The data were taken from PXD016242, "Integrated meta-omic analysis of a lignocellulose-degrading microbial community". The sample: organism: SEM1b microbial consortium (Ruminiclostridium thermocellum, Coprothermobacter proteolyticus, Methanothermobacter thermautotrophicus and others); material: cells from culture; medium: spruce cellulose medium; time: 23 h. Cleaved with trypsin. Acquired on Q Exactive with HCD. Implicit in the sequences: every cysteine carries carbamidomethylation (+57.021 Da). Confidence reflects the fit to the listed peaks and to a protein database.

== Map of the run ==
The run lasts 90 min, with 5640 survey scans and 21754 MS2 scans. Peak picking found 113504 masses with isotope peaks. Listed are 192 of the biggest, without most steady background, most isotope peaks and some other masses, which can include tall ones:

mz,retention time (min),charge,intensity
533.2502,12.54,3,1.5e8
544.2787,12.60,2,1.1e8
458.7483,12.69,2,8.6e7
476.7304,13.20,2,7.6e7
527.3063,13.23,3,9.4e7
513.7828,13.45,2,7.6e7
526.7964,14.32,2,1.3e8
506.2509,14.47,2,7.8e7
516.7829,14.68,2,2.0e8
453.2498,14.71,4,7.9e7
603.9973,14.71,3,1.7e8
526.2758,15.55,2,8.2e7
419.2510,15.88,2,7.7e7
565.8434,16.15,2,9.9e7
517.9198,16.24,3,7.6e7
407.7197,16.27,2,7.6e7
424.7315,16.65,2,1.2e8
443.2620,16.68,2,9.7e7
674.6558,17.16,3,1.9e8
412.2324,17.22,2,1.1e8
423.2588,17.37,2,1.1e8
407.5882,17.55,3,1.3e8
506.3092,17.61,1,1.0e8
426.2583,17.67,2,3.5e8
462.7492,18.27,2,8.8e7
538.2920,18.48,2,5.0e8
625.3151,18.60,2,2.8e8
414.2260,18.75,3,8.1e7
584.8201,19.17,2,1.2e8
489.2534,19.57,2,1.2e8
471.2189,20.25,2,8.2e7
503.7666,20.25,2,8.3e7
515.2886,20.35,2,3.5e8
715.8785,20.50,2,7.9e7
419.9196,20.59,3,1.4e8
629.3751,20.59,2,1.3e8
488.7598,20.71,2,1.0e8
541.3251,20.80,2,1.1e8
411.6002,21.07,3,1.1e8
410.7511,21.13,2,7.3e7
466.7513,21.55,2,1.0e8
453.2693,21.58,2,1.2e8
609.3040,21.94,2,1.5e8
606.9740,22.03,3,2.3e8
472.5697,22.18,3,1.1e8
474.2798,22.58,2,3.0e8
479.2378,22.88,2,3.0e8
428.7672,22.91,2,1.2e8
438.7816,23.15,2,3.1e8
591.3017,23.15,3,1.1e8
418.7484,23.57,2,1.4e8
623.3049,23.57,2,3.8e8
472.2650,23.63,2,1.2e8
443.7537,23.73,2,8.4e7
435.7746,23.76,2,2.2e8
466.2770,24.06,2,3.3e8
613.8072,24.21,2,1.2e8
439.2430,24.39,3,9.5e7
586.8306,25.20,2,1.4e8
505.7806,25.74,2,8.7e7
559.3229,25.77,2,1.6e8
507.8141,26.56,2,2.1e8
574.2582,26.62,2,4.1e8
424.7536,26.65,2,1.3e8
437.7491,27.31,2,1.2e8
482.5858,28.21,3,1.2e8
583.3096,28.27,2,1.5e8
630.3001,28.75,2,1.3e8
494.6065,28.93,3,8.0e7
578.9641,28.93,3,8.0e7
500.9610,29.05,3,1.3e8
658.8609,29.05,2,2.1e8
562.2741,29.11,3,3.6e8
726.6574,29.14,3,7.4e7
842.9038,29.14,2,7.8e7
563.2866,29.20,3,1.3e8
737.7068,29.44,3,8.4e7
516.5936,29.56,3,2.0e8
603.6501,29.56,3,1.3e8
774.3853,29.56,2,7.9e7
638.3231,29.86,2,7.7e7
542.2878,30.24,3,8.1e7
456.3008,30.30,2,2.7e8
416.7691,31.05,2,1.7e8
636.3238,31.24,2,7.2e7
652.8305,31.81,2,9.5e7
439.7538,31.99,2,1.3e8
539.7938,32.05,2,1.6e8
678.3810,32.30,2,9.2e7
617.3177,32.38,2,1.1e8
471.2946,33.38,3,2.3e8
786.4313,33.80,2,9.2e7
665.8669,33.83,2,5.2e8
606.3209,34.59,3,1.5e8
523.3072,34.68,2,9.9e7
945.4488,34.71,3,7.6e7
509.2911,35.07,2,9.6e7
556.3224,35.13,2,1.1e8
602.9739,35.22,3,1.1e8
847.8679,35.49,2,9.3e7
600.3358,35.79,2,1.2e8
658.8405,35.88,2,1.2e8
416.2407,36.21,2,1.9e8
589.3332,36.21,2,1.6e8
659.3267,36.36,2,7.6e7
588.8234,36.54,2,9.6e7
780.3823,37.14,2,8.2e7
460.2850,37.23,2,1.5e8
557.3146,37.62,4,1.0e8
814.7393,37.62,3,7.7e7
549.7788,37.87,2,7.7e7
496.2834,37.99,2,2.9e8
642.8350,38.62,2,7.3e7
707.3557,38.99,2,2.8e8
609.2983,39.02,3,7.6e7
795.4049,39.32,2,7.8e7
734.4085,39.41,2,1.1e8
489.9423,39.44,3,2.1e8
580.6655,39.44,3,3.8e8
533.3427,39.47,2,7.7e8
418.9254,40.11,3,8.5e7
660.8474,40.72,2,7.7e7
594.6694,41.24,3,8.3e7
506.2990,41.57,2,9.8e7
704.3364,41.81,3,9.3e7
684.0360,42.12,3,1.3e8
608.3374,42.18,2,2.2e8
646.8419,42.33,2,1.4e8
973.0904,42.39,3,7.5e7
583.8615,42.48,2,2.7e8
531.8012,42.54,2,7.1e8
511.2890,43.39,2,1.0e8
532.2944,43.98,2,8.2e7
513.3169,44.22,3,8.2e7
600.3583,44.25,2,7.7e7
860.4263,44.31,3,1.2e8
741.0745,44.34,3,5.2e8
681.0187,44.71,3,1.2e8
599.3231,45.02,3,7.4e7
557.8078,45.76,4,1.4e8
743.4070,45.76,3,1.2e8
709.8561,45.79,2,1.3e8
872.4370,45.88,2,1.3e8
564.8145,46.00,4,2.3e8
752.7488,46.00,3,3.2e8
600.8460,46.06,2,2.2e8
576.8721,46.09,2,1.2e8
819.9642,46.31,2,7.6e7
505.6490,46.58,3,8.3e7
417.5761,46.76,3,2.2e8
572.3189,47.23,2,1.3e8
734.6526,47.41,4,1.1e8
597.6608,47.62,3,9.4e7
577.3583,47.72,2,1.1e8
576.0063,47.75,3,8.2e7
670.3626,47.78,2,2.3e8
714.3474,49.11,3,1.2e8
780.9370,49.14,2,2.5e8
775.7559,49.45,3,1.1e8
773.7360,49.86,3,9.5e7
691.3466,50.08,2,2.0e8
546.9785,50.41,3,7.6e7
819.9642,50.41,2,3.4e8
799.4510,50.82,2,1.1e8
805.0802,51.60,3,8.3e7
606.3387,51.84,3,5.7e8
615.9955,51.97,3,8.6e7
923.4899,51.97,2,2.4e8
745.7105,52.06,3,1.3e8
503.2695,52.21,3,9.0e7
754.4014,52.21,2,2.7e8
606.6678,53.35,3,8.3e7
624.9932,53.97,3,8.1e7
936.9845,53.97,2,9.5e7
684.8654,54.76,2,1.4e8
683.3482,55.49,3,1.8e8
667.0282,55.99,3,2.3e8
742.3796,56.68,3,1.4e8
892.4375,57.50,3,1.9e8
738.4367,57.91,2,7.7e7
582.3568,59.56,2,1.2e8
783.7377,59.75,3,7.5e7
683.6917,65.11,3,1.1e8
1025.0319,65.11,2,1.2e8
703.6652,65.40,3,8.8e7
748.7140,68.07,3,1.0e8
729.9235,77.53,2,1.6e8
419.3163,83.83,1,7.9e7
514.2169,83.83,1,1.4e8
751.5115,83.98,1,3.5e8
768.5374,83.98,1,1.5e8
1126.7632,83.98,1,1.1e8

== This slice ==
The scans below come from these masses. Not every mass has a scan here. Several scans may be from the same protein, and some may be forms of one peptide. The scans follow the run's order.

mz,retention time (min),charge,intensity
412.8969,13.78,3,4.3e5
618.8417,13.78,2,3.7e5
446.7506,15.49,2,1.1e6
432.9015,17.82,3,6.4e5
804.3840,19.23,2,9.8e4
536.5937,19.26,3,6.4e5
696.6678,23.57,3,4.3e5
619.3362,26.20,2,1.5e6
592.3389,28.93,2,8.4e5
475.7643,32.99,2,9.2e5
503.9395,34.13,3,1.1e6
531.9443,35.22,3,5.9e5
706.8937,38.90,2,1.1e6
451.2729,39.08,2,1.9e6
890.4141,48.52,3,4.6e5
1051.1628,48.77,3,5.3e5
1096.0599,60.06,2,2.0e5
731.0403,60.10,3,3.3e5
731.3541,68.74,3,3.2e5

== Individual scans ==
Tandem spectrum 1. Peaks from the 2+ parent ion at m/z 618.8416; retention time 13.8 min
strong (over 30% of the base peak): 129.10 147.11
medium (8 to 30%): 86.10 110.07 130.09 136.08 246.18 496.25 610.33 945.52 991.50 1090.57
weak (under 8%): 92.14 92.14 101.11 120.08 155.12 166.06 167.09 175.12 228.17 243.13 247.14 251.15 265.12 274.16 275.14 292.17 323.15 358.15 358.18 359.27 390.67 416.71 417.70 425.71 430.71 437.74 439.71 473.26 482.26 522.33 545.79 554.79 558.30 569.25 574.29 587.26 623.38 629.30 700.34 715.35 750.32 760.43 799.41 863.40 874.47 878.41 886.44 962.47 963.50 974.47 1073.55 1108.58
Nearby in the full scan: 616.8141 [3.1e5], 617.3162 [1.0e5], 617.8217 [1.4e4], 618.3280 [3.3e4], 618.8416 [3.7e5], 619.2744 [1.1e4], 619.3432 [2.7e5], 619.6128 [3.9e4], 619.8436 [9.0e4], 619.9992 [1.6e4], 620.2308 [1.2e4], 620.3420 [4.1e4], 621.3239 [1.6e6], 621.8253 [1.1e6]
Fragment assignments: 129.10 (y1-H2O), 147.11 (y1), 130.09 (y1-NH3), 86.10 (imm. L/I), 246.18 (y2), 136.08 (imm. Y), 110.07 (imm. H), 945.52 (y8), 496.25 (b8^2), 991.50 (b8), 1090.57 (b9), 610.33 (precursor-NH3^2), 1108.58 (y9), 101.11 (a1), 439.71 (b7^2), 358.18 (b6^2), 522.33 (y4), 554.79 (y9^2), 878.41 (b7), 228.17 (y2-H2O), 359.27 (y3), 430.71 (b7-H2O^2), 292.17 (b2), 874.47 (y7), 974.47 (b8-NH3), 760.43 (y6), 623.38 (y5), 473.26 (y8^2), 274.16 (b2-H2O), 437.74 (y7^2), 275.14 (b2-NH3), 545.79 (b9^2), 323.15 (internal-ANH), 715.35 (b6), 1073.55 (b9-NH3), 265.12 (internal-TY)
Top candidate: KYANHTYLVK [confident, 99%]
Protein: Fructose-bisphosphate aldolase (Cthe_0349, A3DCA8, Acetivibrio thermocellus)

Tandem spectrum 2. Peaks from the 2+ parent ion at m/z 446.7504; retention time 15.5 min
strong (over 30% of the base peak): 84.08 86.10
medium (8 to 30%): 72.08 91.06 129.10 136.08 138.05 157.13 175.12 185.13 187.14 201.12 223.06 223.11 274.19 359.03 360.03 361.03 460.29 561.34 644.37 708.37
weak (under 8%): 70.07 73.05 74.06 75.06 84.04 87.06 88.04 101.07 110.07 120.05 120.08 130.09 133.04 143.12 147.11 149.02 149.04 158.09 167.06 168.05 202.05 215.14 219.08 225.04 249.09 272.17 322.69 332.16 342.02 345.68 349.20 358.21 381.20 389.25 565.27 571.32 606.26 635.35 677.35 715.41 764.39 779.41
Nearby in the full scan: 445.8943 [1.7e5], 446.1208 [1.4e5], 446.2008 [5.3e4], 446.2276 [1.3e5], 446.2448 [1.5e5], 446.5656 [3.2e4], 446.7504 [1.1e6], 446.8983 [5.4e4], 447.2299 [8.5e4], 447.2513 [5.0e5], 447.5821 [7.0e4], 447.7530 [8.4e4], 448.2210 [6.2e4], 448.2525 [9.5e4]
Fragment assignments: 86.10 (imm. L/I), 157.13 (a2), 561.34 (y5), 185.13 (b2), 187.14 (internal-TI-CO), 708.37 (y6), 644.37 (y6-CH4SO), 175.12 (y1), 460.29 (y4), 389.25 (y3), 715.41 (y7-CH4SO), 74.06 (imm. T), 779.41 (y7), 345.68 (y6-H2O^2), 219.08 (internal-AM[Oxidation]), 381.20 (y7-H2O^2), 272.17 (y5-H2O^2), 249.09 (internal-M[Oxidation]T), 332.16 (b3), 158.09 (y1-NH3), 215.14 (internal-TI)
Top candidate: LAM[Oxidation]TATIR [confident, 99%]
Protein: Fructose-bisphosphate aldolase (Cthe_0349, A3DCA8, Acetivibrio thermocellus)

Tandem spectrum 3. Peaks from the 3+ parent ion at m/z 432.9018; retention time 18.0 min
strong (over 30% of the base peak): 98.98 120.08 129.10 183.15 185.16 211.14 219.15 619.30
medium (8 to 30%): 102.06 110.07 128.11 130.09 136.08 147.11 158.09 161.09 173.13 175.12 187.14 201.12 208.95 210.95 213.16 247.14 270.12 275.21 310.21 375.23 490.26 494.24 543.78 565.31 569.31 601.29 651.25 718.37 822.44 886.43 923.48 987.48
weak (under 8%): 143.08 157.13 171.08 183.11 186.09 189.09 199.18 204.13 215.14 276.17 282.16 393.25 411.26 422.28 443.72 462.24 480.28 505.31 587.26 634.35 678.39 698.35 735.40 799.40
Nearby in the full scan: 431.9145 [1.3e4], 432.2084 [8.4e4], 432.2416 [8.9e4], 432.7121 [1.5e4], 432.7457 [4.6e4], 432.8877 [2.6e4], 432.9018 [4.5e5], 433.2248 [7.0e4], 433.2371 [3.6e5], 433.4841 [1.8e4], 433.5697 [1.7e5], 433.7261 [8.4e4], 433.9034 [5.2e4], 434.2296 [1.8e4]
Fragment assignments: 120.08 (imm. F), 183.15 (a2), 129.10 (y1-H2O), 211.14 (b2), 147.11 (y1), 102.06 (imm. E), 130.09 (y1-NH3), 886.43 (y7), 987.48 (y8), 310.21 (b3), 494.24 (y8^2), 275.21 (y2), 822.44 (y7-CH4SO), 923.48 (y8-CH4SO), 569.31 (y4), 543.78 (y9^2), 422.28 (y3), 505.31 (y4-CH4SO), 698.35 (y5), 799.40 (y6), 462.24 (y8-CH4SO^2), 411.26 (b4), 443.72 (y7^2), 634.35 (y5-CH4SO), 393.25 (b4-H2O), 735.40 (y6-CH4SO), 480.28 (b5-H2O)
Top candidate: PLVTSTEM[Oxidation]FKK [confident, 99%]
Protein: Fructose-bisphosphate aldolase (Cthe_0349, A3DCA8, Acetivibrio thermocellus)
Likely co-fragmented peptide: FVEDVTR/2 at m/z 433.22, with 175.12 (y1), 247.14 (b2), 375.23 (y3), 490.26 (y4), 619.30 (y5), 718.37 (y6)

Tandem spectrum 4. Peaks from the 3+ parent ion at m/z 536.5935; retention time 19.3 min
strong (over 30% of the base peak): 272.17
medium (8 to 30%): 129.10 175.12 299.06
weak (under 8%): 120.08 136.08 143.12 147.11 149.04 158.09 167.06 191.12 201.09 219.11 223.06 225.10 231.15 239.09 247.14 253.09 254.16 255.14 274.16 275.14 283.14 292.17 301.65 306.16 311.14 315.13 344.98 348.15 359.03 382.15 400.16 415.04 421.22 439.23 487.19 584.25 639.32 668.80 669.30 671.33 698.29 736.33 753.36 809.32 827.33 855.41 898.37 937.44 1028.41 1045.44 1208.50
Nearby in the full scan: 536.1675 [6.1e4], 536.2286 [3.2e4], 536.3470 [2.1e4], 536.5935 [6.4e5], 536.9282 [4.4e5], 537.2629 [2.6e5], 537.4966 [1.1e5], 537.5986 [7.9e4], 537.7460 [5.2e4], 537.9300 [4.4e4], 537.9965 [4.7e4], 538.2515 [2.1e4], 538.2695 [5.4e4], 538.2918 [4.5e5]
Fragment assignments: 272.17 (y2), 175.12 (y1), 584.25 (internal-PSHFD), 136.08 (imm. Y), 400.16 (internal-HFD), 120.08 (imm. F), 255.14 (y2-NH3), 283.14 (internal-YF-CO), 855.41 (y7), 669.30 (b11^2 isotope), 254.16 (y2-H2O), 668.80 (b11^2), 292.17 (b2), 219.11 (internal-FA), 671.33 (y5), 311.14 (internal-YF), 753.36 (b6), 274.16 (b2-H2O), 275.14 (b2-NH3), 158.09 (y1-NH3), 487.19 (internal-SHFD), 736.33 (b6-NH3), 191.12 (internal-FA-CO), 937.44 (b8), 421.22 (b3-H2O), 639.32 (b5), 315.13 (internal-AEN), 225.10 (internal-SH), 201.09 (internal-AE), 439.23 (b3), 348.15 (internal-FAE)
Top candidate: KYFAENPSHFDPR [confident, 99%]
Protein: Fructose-bisphosphate aldolase (Cthe_0349, A3DCA8, Acetivibrio thermocellus)

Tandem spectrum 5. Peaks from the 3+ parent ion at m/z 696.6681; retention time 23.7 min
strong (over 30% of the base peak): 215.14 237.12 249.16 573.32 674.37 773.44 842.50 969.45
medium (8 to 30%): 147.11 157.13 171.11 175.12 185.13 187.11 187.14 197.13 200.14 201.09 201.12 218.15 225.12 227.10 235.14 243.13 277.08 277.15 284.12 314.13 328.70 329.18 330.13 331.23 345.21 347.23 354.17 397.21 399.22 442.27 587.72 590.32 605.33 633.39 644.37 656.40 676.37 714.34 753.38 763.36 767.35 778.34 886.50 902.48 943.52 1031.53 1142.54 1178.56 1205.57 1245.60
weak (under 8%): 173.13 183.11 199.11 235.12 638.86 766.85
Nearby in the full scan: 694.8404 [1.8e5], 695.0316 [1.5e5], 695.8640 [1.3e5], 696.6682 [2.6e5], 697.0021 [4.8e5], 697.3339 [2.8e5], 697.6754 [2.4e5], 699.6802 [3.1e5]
Fragment assignments: 573.32 (y5), 773.44 (y7), 674.37 (y6), 147.11 (y1), 902.48 (y8), 200.14 (b2), 347.23 (y3), 442.27 (b4), 329.18 (b3), 1031.53 (y9), 676.37 (b6), 605.33 (b5), 1178.56 (y10), 314.13 (internal-PES), 183.11 (b2-NH3)
Top candidate: AKEIYASM[Oxidation]M[Oxidation]EEVTPESLK [confident, 99%]
Protein: DNA primase DnaG (dnaG, O26977, Methanothermobacter thermautotrophicus)

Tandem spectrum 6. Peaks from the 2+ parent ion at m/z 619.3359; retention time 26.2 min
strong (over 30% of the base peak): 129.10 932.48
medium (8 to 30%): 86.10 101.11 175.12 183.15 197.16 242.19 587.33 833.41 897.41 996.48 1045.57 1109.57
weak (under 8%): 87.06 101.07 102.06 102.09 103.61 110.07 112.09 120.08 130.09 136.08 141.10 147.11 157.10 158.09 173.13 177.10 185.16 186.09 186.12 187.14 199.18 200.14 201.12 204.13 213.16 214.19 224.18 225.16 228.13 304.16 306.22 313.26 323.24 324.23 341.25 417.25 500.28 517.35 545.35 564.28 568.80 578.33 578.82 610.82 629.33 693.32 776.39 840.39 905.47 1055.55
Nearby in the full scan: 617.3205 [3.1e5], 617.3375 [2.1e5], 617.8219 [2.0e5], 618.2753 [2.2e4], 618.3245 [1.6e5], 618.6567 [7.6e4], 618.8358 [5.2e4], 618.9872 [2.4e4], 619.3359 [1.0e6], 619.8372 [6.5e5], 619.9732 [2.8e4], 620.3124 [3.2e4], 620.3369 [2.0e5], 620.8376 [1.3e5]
Fragment assignments: 129.10 (y1-H2O), 932.48 (y8-CH4SO), 86.10 (imm. L/I), 996.48 (y8), 1045.57 (y9-CH4SO), 587.33 (precursor-CH4SO^2), 101.11 (a1), 242.19 (b2), 1109.57 (y9), 224.18 (b2-H2O), 225.16 (b2-NH3), 214.19 (a2), 147.11 (y1), 102.06 (imm. E), 130.09 (y1-NH3), 610.82 (precursor-NH3^2), 87.06 (imm. N)
Top candidate: KISKMIENM[Oxidation]K [unlikely, 15%]; alternatively KYAN[Deamidated]HTYLVK [unlikely, 15%]; alternatively something unlisted [likely, 70%]
Another sequence also explains some of the peaks.

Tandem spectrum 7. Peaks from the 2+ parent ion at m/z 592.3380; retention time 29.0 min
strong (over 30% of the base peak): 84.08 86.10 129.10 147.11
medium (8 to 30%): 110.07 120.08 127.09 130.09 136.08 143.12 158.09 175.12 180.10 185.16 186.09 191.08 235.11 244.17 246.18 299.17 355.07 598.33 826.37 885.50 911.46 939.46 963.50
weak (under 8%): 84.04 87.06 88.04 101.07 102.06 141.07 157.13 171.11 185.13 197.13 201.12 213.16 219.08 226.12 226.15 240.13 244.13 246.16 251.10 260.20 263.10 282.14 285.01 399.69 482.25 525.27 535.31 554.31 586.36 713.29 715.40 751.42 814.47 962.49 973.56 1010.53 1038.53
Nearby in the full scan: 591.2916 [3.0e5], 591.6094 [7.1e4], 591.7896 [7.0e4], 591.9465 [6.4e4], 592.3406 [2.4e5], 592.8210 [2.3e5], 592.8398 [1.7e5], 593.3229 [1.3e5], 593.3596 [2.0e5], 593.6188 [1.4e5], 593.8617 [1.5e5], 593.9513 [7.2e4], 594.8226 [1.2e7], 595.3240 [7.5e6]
Fragment assignments: 86.10 (imm. L/I), 129.10 (y1-H2O), 147.11 (y1), 84.08 (imm. K-NH3), 186.09 (b2), 158.09 (a2), 130.09 (y1-NH3), 299.17 (b3), 244.17 (y2), 143.12 (internal-AV-CO), 885.50 (y9), 185.13 (internal-AI), 171.11 (internal-AV), 226.12 (internal-GVS-H2O), 157.13 (internal-AI-CO), 814.47 (y8), 84.04 (imm. E-H2O), 226.15 (y2-H2O), 244.13 (internal-GVS), 102.06 (imm. E), 87.06 (a1), 715.40 (y7), 282.14 (b3-NH3), 197.13 (internal-VP), 586.36 (y6)
Top candidate: NAIAVEGVSVPK [confident, 99%]
Protein: DNA primase DnaG (dnaG, O26977, Methanothermobacter thermautotrophicus)

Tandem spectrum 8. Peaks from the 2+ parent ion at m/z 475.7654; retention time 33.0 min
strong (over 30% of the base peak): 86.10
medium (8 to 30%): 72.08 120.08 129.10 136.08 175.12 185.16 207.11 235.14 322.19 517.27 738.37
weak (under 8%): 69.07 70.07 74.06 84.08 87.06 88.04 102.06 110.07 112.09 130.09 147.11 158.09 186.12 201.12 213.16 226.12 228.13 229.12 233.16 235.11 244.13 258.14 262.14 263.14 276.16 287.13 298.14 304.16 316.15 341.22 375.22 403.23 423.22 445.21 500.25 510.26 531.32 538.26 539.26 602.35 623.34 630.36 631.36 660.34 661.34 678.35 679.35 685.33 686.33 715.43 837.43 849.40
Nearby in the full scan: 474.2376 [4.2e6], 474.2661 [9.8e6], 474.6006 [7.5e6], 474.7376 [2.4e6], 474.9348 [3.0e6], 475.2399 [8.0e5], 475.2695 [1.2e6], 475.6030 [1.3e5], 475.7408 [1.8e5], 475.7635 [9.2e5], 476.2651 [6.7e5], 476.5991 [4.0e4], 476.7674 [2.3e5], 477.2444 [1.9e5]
Fragment assignments: 86.10 (imm. L/I), 72.08 (imm. V), 185.16 (a2), 207.11 (internal-SF-CO), 120.08 (imm. F), 129.10 (y1-H2O), 738.37 (y6), 84.08 (imm. K-NH3), 235.11 (internal-SF), 147.11 (y1), 213.16 (b2), 510.26 (y4), 229.12 (internal-DL), 837.43 (y7), 258.14 (y2-H2O), 276.16 (y2), 201.12 (internal-LS), 623.34 (y5), 130.09 (y1-NH3), 316.15 (internal-DLS), 423.22 (y3), 102.06 (imm. E), 298.14 (internal-DLS-H2O), 88.04 (imm. D)
Top candidate: LVDLSFEK [confident, 99%]
Protein: DNA primase DnaG (dnaG, O26977, Methanothermobacter thermautotrophicus)
Likely co-fragmented peptide: DKIGYTILNVER/3 at m/z 474.27, with 175.12 (y1), 244.13 (b2), 304.16 (y2), 403.23 (y3), 517.27 (y4), 630.36 (y5), 678.35 (b6)

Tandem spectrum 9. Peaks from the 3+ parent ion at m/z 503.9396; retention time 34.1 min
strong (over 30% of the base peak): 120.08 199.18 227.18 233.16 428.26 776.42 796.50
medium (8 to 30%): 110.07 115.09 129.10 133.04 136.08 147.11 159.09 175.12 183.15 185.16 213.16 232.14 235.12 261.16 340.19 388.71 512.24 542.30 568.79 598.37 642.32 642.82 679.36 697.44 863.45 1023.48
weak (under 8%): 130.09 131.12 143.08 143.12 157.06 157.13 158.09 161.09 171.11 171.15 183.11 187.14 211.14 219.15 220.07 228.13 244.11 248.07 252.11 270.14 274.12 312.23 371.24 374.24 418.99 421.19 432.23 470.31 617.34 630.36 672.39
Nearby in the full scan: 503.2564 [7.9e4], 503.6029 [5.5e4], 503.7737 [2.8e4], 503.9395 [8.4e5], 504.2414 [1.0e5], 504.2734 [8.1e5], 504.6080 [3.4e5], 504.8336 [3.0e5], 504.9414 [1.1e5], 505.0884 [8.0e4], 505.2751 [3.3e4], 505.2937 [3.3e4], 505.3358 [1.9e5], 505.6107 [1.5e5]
Fragment assignments: 199.18 (a2), 120.08 (imm. F), 233.16 (internal-LF-CO), 776.42 (y7), 227.18 (b2), 428.26 (y4), 261.16 (internal-LF), 863.45 (y8), 1023.48 (y9), 512.24 (y9^2), 542.30 (y5), 388.71 (y7^2), 133.04 (imm. C(cam)), 175.12 (y1), 642.82 (y11^2 isotope), 642.32 (y11^2), 340.19 (y6^2), 568.79 (y10^2), 110.07 (imm. H), 679.36 (y6), 235.12 (internal-PH), 232.14 (y2), 421.19 (internal-FLC), 220.07 (internal-CS-CO), 274.12 (internal-LC), 248.07 (internal-CS), 374.24 (b3), 158.09 (y1-NH3), 432.23 (y8^2), 252.11 (internal-HN)
Top candidate: LLFLCSPHNPVGR [confident, 99%]
Protein: cysteine-S-conjugate beta-lyase (SAMN05660923_00296, A0A1H2R777, Tepidimicrobium xylanilyticum)

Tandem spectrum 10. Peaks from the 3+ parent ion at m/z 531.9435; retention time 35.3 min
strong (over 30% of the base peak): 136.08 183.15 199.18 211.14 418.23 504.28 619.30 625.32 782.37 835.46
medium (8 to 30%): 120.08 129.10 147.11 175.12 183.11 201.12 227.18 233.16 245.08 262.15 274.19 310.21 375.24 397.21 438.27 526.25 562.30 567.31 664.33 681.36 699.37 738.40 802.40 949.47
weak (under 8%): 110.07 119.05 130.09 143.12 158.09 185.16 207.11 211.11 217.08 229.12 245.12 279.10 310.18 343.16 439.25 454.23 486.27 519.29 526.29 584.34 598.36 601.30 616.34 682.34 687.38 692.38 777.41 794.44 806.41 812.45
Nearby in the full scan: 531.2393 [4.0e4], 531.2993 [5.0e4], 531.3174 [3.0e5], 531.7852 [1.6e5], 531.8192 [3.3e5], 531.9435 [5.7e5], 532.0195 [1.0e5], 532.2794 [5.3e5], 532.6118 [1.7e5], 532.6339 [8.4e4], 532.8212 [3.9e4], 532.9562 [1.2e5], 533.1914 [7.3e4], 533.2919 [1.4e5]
Fragment assignments: 136.08 (imm. Y), 619.30 (y5), 782.37 (y6), 504.28 (y4), 175.12 (y1), 375.24 (y3), 201.12 (a2), 567.31 (b5-H2O), 699.37 (b6), 262.15 (y2), 438.27 (b4-H2O), 681.36 (b6-H2O), 794.44 (b7-H2O), 229.12 (b2), 439.25 (b4-NH3), 812.45 (b7), 601.30 (y5-H2O), 682.34 (b6-NH3), 486.27 (y4-H2O), 245.12 (y2-NH3), 158.09 (y1-NH3), 211.11 (b2-H2O), 343.16 (internal-VEN)
Top candidate: EVKVENLYDELSR [confident, 99%]
Protein: DNA primase DnaG (dnaG, O26977, Methanothermobacter thermautotrophicus)

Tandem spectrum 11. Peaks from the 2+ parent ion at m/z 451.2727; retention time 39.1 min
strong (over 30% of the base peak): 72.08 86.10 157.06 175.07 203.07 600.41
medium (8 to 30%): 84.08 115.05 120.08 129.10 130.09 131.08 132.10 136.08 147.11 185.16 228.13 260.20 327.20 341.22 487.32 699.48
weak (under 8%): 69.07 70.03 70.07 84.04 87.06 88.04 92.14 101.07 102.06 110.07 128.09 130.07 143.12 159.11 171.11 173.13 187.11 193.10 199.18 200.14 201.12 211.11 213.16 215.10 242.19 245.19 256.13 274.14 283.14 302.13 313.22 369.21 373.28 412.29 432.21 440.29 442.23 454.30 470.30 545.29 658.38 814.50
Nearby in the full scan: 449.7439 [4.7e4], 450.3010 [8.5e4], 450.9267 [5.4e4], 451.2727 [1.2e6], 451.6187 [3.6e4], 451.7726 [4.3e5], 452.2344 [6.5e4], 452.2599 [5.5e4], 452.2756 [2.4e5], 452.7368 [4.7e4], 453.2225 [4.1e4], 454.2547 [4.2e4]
Fragment assignments: 72.08 (imm. V), 86.10 (imm. L/I), 203.07 (b2), 175.07 (a2), 600.41 (y5), 147.11 (y1), 228.13 (internal-LN), 341.22 (internal-LNL), 699.48 (y6), 487.32 (y4), 260.20 (y2), 84.08 (imm. K-NH3), 129.10 (y1-H2O), 327.20 (internal-VLN), 130.09 (y1-NH3), 185.16 (internal-VL-CO), 302.13 (b3), 187.11 (internal-DV-CO), 87.06 (imm. N), 440.29 (internal-VLNL), 373.28 (y3), 213.16 (internal-VL), 200.14 (internal-LN-CO), 470.30 (y4-NH3), 814.50 (y7), 454.30 (internal-LNLL), 215.10 (internal-DV), 88.04 (imm. D), 242.19 (y2-H2O), 274.14 (a3), 442.23 (internal-DVLN)
Top candidate: SDVLNLLK [confident, 99%]
Protein: DNA primase DnaG (dnaG, O26977, Methanothermobacter thermautotrophicus)

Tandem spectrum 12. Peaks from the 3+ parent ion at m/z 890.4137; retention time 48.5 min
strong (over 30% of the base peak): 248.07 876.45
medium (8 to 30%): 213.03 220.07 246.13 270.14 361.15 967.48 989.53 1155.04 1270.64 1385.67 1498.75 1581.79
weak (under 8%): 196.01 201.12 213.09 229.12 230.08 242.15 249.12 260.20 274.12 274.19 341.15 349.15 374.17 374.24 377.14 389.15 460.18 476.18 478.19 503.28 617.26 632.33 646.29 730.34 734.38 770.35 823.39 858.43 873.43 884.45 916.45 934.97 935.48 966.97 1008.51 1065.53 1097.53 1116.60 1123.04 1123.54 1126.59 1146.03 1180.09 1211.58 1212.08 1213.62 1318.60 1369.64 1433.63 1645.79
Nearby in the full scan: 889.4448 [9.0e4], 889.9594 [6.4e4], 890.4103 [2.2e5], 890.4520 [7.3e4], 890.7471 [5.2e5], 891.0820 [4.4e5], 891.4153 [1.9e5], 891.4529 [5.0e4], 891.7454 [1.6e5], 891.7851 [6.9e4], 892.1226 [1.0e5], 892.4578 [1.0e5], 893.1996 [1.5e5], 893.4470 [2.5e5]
Fragment assignments: 248.07 (b2), 876.45 (y7), 220.07 (a2), 1270.64 (y11), 989.53 (y8), 1385.67 (y12), 1155.04 (y21^2), 246.13 (internal-CI-CO), 967.48 (y17^2 isotope), 361.15 (b3), 1581.79 (y14-CH4SO), 1498.75 (y13), 374.24 (y3), 1212.08 (y22^2 isotope), 1126.59 (y9), 966.97 (y17^2), 1097.53 (y20^2), 1645.79 (y14), 1123.54 (y21-CH4SO^2 isotope), 935.48 (y17-CH4SO^2 isotope), 823.39 (y14^2), 503.28 (y4), 730.34 (internal-PFEENI), 260.20 (y2), 476.18 (b4), 916.45 (y16^2), 617.26 (internal-PFEEN), 1213.62 (y10), 632.33 (y5), 934.97 (y17-CH4SO^2), 1065.53 (y20-CH4SO^2), 389.15 (internal-CID), 1123.04 (y21-CH4SO^2), 229.12 (internal-ID), 230.08 (internal-DGG), 374.17 (internal-PFE), 884.45 (y16-CH4SO^2), 1211.58 (y22^2), 201.12 (internal-ID-CO), 377.14 (internal-DGGF), 858.43 (y7-H2O), 249.12 (internal-FT), 1146.03 (y21-H2O^2), 274.12 (internal-CI)
Top candidate: SCIDGGFTSVM[Oxidation]IDGSHLPFEENIK [confident, 99%]
Protein: Fructose-bisphosphate aldolase (Cthe_0349, A3DCA8, Acetivibrio thermocellus)

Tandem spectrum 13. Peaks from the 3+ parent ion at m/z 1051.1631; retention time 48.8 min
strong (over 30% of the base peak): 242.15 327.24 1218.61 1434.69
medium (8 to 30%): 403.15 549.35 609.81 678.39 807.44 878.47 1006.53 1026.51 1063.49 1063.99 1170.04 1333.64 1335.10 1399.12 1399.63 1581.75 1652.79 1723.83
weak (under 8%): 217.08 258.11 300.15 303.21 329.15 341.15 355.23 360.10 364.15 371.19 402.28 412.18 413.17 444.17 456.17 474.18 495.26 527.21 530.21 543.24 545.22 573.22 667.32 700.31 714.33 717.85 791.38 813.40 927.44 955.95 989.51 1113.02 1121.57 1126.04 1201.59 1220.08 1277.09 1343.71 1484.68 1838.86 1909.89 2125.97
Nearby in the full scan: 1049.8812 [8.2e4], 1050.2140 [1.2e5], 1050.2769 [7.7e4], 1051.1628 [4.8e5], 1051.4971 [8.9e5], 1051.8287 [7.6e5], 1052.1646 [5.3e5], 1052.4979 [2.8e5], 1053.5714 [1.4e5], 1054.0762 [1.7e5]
Fragment assignments: 1218.61 (y10), 242.15 (b3), 327.24 (a4), 1434.69 (y12), 609.81 (y10^2), 1581.75 (y13), 1333.64 (y11), 1399.63 (y25^2 isotope), 1006.53 (y8), 1063.99 (y19^2 isotope), 1652.79 (y14), 878.47 (y7), 1026.51 (b10), 1063.49 (y19^2), 1170.04 (y21^2), 549.35 (y4), 1723.83 (y15), 678.39 (y5), 403.15 (internal-SEAD), 1399.12 (y25^2), 807.44 (y6), 2125.97 (y19), 371.19 (internal-AGIE), 303.21 (y2), 355.23 (b4), 217.08 (internal-SE), 329.15 (internal-DVN), 1838.86 (y16), 258.11 (internal-ADA), 360.10 (internal-EDD), 341.15 (internal-PDQ), 1909.89 (y17), 813.40 (b8), 444.17 (internal-DDVN), 364.15 (internal-FTD), 1113.02 (y20^2), 402.28 (y3), 791.38 (y13^2), 927.44 (b9), 495.26 (y8-NH3^2), 667.32 (y11^2), 714.33 (b7), 989.51 (y8-NH3), 412.18 (internal-PDQA), 1277.09 (y23^2), 456.17 (internal-DPDQ), 300.15 (internal-GIE), 1201.59 (y10-NH3), 717.85 (y12^2)
Top candidate: LAGIEDDVNVSEADAAFTDPDQAEEFVKR [confident, 99%]
Protein: Fructose-bisphosphate aldolase (Cthe_0349, A3DCA8, Acetivibrio thermocellus)

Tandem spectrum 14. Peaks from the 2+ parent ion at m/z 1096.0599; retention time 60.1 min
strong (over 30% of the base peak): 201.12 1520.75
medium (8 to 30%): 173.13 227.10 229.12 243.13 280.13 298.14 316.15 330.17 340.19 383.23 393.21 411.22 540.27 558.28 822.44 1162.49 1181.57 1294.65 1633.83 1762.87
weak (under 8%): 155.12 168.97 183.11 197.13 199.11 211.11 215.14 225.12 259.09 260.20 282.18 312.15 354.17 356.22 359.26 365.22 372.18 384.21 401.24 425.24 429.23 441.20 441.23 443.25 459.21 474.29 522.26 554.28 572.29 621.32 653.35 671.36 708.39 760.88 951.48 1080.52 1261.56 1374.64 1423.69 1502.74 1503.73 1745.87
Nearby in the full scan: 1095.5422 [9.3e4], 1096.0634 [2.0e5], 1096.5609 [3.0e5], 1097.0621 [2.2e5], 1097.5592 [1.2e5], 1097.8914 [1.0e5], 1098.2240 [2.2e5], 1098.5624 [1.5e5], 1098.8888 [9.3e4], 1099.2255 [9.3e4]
Fragment assignments: 1520.75 (y13), 201.12 (a2), 298.14 (b3-H2O), 330.17 (internal-SIE), 411.22 (b4-H2O), 243.13 (internal-IE), 1181.57 (y10), 558.28 (b5), 540.27 (b5-H2O), 227.10 (internal-PE), 316.15 (b3), 1633.83 (y14), 229.12 (b2), 340.19 (internal-ELP), 1762.87 (y15), 822.44 (y7), 1294.65 (y11), 429.23 (b4), 312.15 (internal-SIE-H2O), 1503.73 (y13-NH3), 443.25 (internal-SIEL), 215.14 (internal-IT), 1080.52 (y9), 951.48 (y8), 211.11 (b2-H2O), 708.39 (y6), 1423.69 (y12), 260.20 (y2), 760.88 (y13^2), 474.29 (y4), 653.35 (b6-H2O), 199.11 (internal-PE-CO), 671.36 (b6), 356.22 (internal-IEL), 1502.74 (y13-H2O), 259.09 (internal-EE), 359.26 (y3), 401.24 (a4), 225.12 (internal-IE-H2O), 197.13 (internal-IT-H2O), 441.23 (internal-PEIT)
Top candidate: EVSIELPEITEENSFDVLK [confident, 99%]
Protein: Copper amine oxidase-like domain-containing protein (Cthe_1912, A3DGQ2, Acetivibrio thermocellus)

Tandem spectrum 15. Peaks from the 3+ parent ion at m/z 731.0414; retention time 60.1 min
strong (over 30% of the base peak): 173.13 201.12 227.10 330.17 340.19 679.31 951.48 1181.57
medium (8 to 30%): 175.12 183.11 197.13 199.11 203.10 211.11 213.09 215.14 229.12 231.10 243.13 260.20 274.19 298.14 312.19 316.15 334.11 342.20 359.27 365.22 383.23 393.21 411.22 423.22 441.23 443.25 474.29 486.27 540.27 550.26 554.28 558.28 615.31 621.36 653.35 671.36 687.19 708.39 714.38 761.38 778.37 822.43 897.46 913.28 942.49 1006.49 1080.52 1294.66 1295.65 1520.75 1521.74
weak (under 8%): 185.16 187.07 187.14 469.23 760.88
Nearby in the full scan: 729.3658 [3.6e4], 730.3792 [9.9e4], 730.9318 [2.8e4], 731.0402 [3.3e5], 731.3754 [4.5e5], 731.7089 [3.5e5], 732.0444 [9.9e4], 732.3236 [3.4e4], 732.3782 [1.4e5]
The same neutral mass as scan 14, in a different charge state and at about the same time. Recurring here: that scan's y6, y7, y8, y9, y10, y11, y13 and y13^2.
Fragment assignments: 201.12 (a2), 227.10 (internal-PE), 340.19 (internal-ELP), 1181.57 (y10), 330.17 (internal-SIE), 951.48 (y8), 822.43 (y7), 229.12 (b2), 199.11 (internal-PE-CO), 298.14 (b3-H2O), 260.20 (y2), 411.22 (b4-H2O), 1080.52 (y9), 243.13 (internal-IE), 231.10 (internal-TE), 215.14 (internal-IT), 540.27 (b5-H2O), 708.39 (y6), 203.10 (internal-TE-CO), 359.27 (y3), 558.28 (b5), 474.29 (y4), 653.35 (b6-H2O), 211.11 (b2-H2O), 621.36 (y5), 897.46 (b8), 1521.74 (y13 isotope), 441.23 (internal-PEIT), 213.09 (internal-TE-H2O), 316.15 (b3), 1295.65 (y11 isotope), 671.36 (b6), 1520.75 (y13), 197.13 (internal-IT-H2O), 1294.66 (y11), 761.38 (y13^2 isotope), 443.25 (internal-SIEL), 469.23 (internal-ELPE), 187.14 (internal-IT-CO), 760.88 (y13^2)
Top candidate: EVSIELPEITEENSFDVLK [confident, 99%]
Protein: Copper amine oxidase-like domain-containing protein (Cthe_1912, A3DGQ2, Acetivibrio thermocellus)

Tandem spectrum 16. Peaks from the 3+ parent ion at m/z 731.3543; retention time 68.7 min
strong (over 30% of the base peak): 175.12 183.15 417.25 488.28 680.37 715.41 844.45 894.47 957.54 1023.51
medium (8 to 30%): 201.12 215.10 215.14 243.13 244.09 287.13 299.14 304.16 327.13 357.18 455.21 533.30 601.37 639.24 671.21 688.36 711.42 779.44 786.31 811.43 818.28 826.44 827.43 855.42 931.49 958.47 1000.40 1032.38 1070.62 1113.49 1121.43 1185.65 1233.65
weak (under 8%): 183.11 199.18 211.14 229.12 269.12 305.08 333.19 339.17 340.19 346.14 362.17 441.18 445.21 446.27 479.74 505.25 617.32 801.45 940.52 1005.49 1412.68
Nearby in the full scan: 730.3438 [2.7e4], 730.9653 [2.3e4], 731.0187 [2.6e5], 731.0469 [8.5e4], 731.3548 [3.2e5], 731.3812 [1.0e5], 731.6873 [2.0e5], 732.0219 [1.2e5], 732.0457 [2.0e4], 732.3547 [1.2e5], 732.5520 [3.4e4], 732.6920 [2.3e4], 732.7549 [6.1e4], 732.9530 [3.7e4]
Fragment assignments: none
Top candidate: none found

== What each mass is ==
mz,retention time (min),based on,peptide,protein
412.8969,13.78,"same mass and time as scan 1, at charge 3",KYANHTYLVK,Fructose-bisphosphate aldolase (A3DCA8)
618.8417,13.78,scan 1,KYANHTYLVK,Fructose-bisphosphate aldolase (A3DCA8)
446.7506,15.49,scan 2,LAM[Oxidation]TATIR,Fructose-bisphosphate aldolase (A3DCA8)
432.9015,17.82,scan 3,PLVTSTEM[Oxidation]FKK,Fructose-bisphosphate aldolase (A3DCA8)
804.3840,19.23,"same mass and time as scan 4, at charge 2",KYFAENPSHFDPR,Fructose-bisphosphate aldolase (A3DCA8)
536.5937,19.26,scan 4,KYFAENPSHFDPR,Fructose-bisphosphate aldolase (A3DCA8)
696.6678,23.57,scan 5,AKEIYASM[Oxidation]M[Oxidation]EEVTPESLK,dnaG
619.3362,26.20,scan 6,KISKMIENM[Oxidation]K (only a guess),-
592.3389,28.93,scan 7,NAIAVEGVSVPK,dnaG
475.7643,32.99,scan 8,LVDLSFEK,dnaG
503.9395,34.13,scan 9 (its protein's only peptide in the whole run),LLFLCSPHNPVGR,cysteine-S-conjugate beta-lyase (A0A1H2R777) (rests on one peptide)
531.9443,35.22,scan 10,EVKVENLYDELSR,dnaG
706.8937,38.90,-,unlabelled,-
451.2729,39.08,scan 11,SDVLNLLK,dnaG
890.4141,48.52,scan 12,SCIDGGFTSVM[Oxidation]IDGSHLPFEENIK,Fructose-bisphosphate aldolase (A3DCA8)
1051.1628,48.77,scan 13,LAGIEDDVNVSEADAAFTDPDQAEEFVKR,Fructose-bisphosphate aldolase (A3DCA8)
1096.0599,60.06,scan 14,EVSIELPEITEENSFDVLK,Copper amine oxidase-like domain-containing protein (A3DGQ2)
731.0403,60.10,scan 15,EVSIELPEITEENSFDVLK,Copper amine oxidase-like domain-containing protein (A3DGQ2)
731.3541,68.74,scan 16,unlabelled,-

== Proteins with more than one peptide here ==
- Scans 1, 2, 3, 4, 12 and 13: 6 peptides of Fructose-bisphosphate aldolase (Cthe_0349, A3DCA8, Acetivibrio thermocellus). These scans cover residues 2-12, 55-64, 92-115, 138-166 and 261-281 of its 309 residues.
- Scans 5, 7, 8, 10 and 11: 5 peptides of DNA primase DnaG (dnaG, O26977, Methanothermobacter thermautotrophicus). These scans cover residues 124-141, 182-189, 194-205, 317-329 and 347-354 of its 381 residues.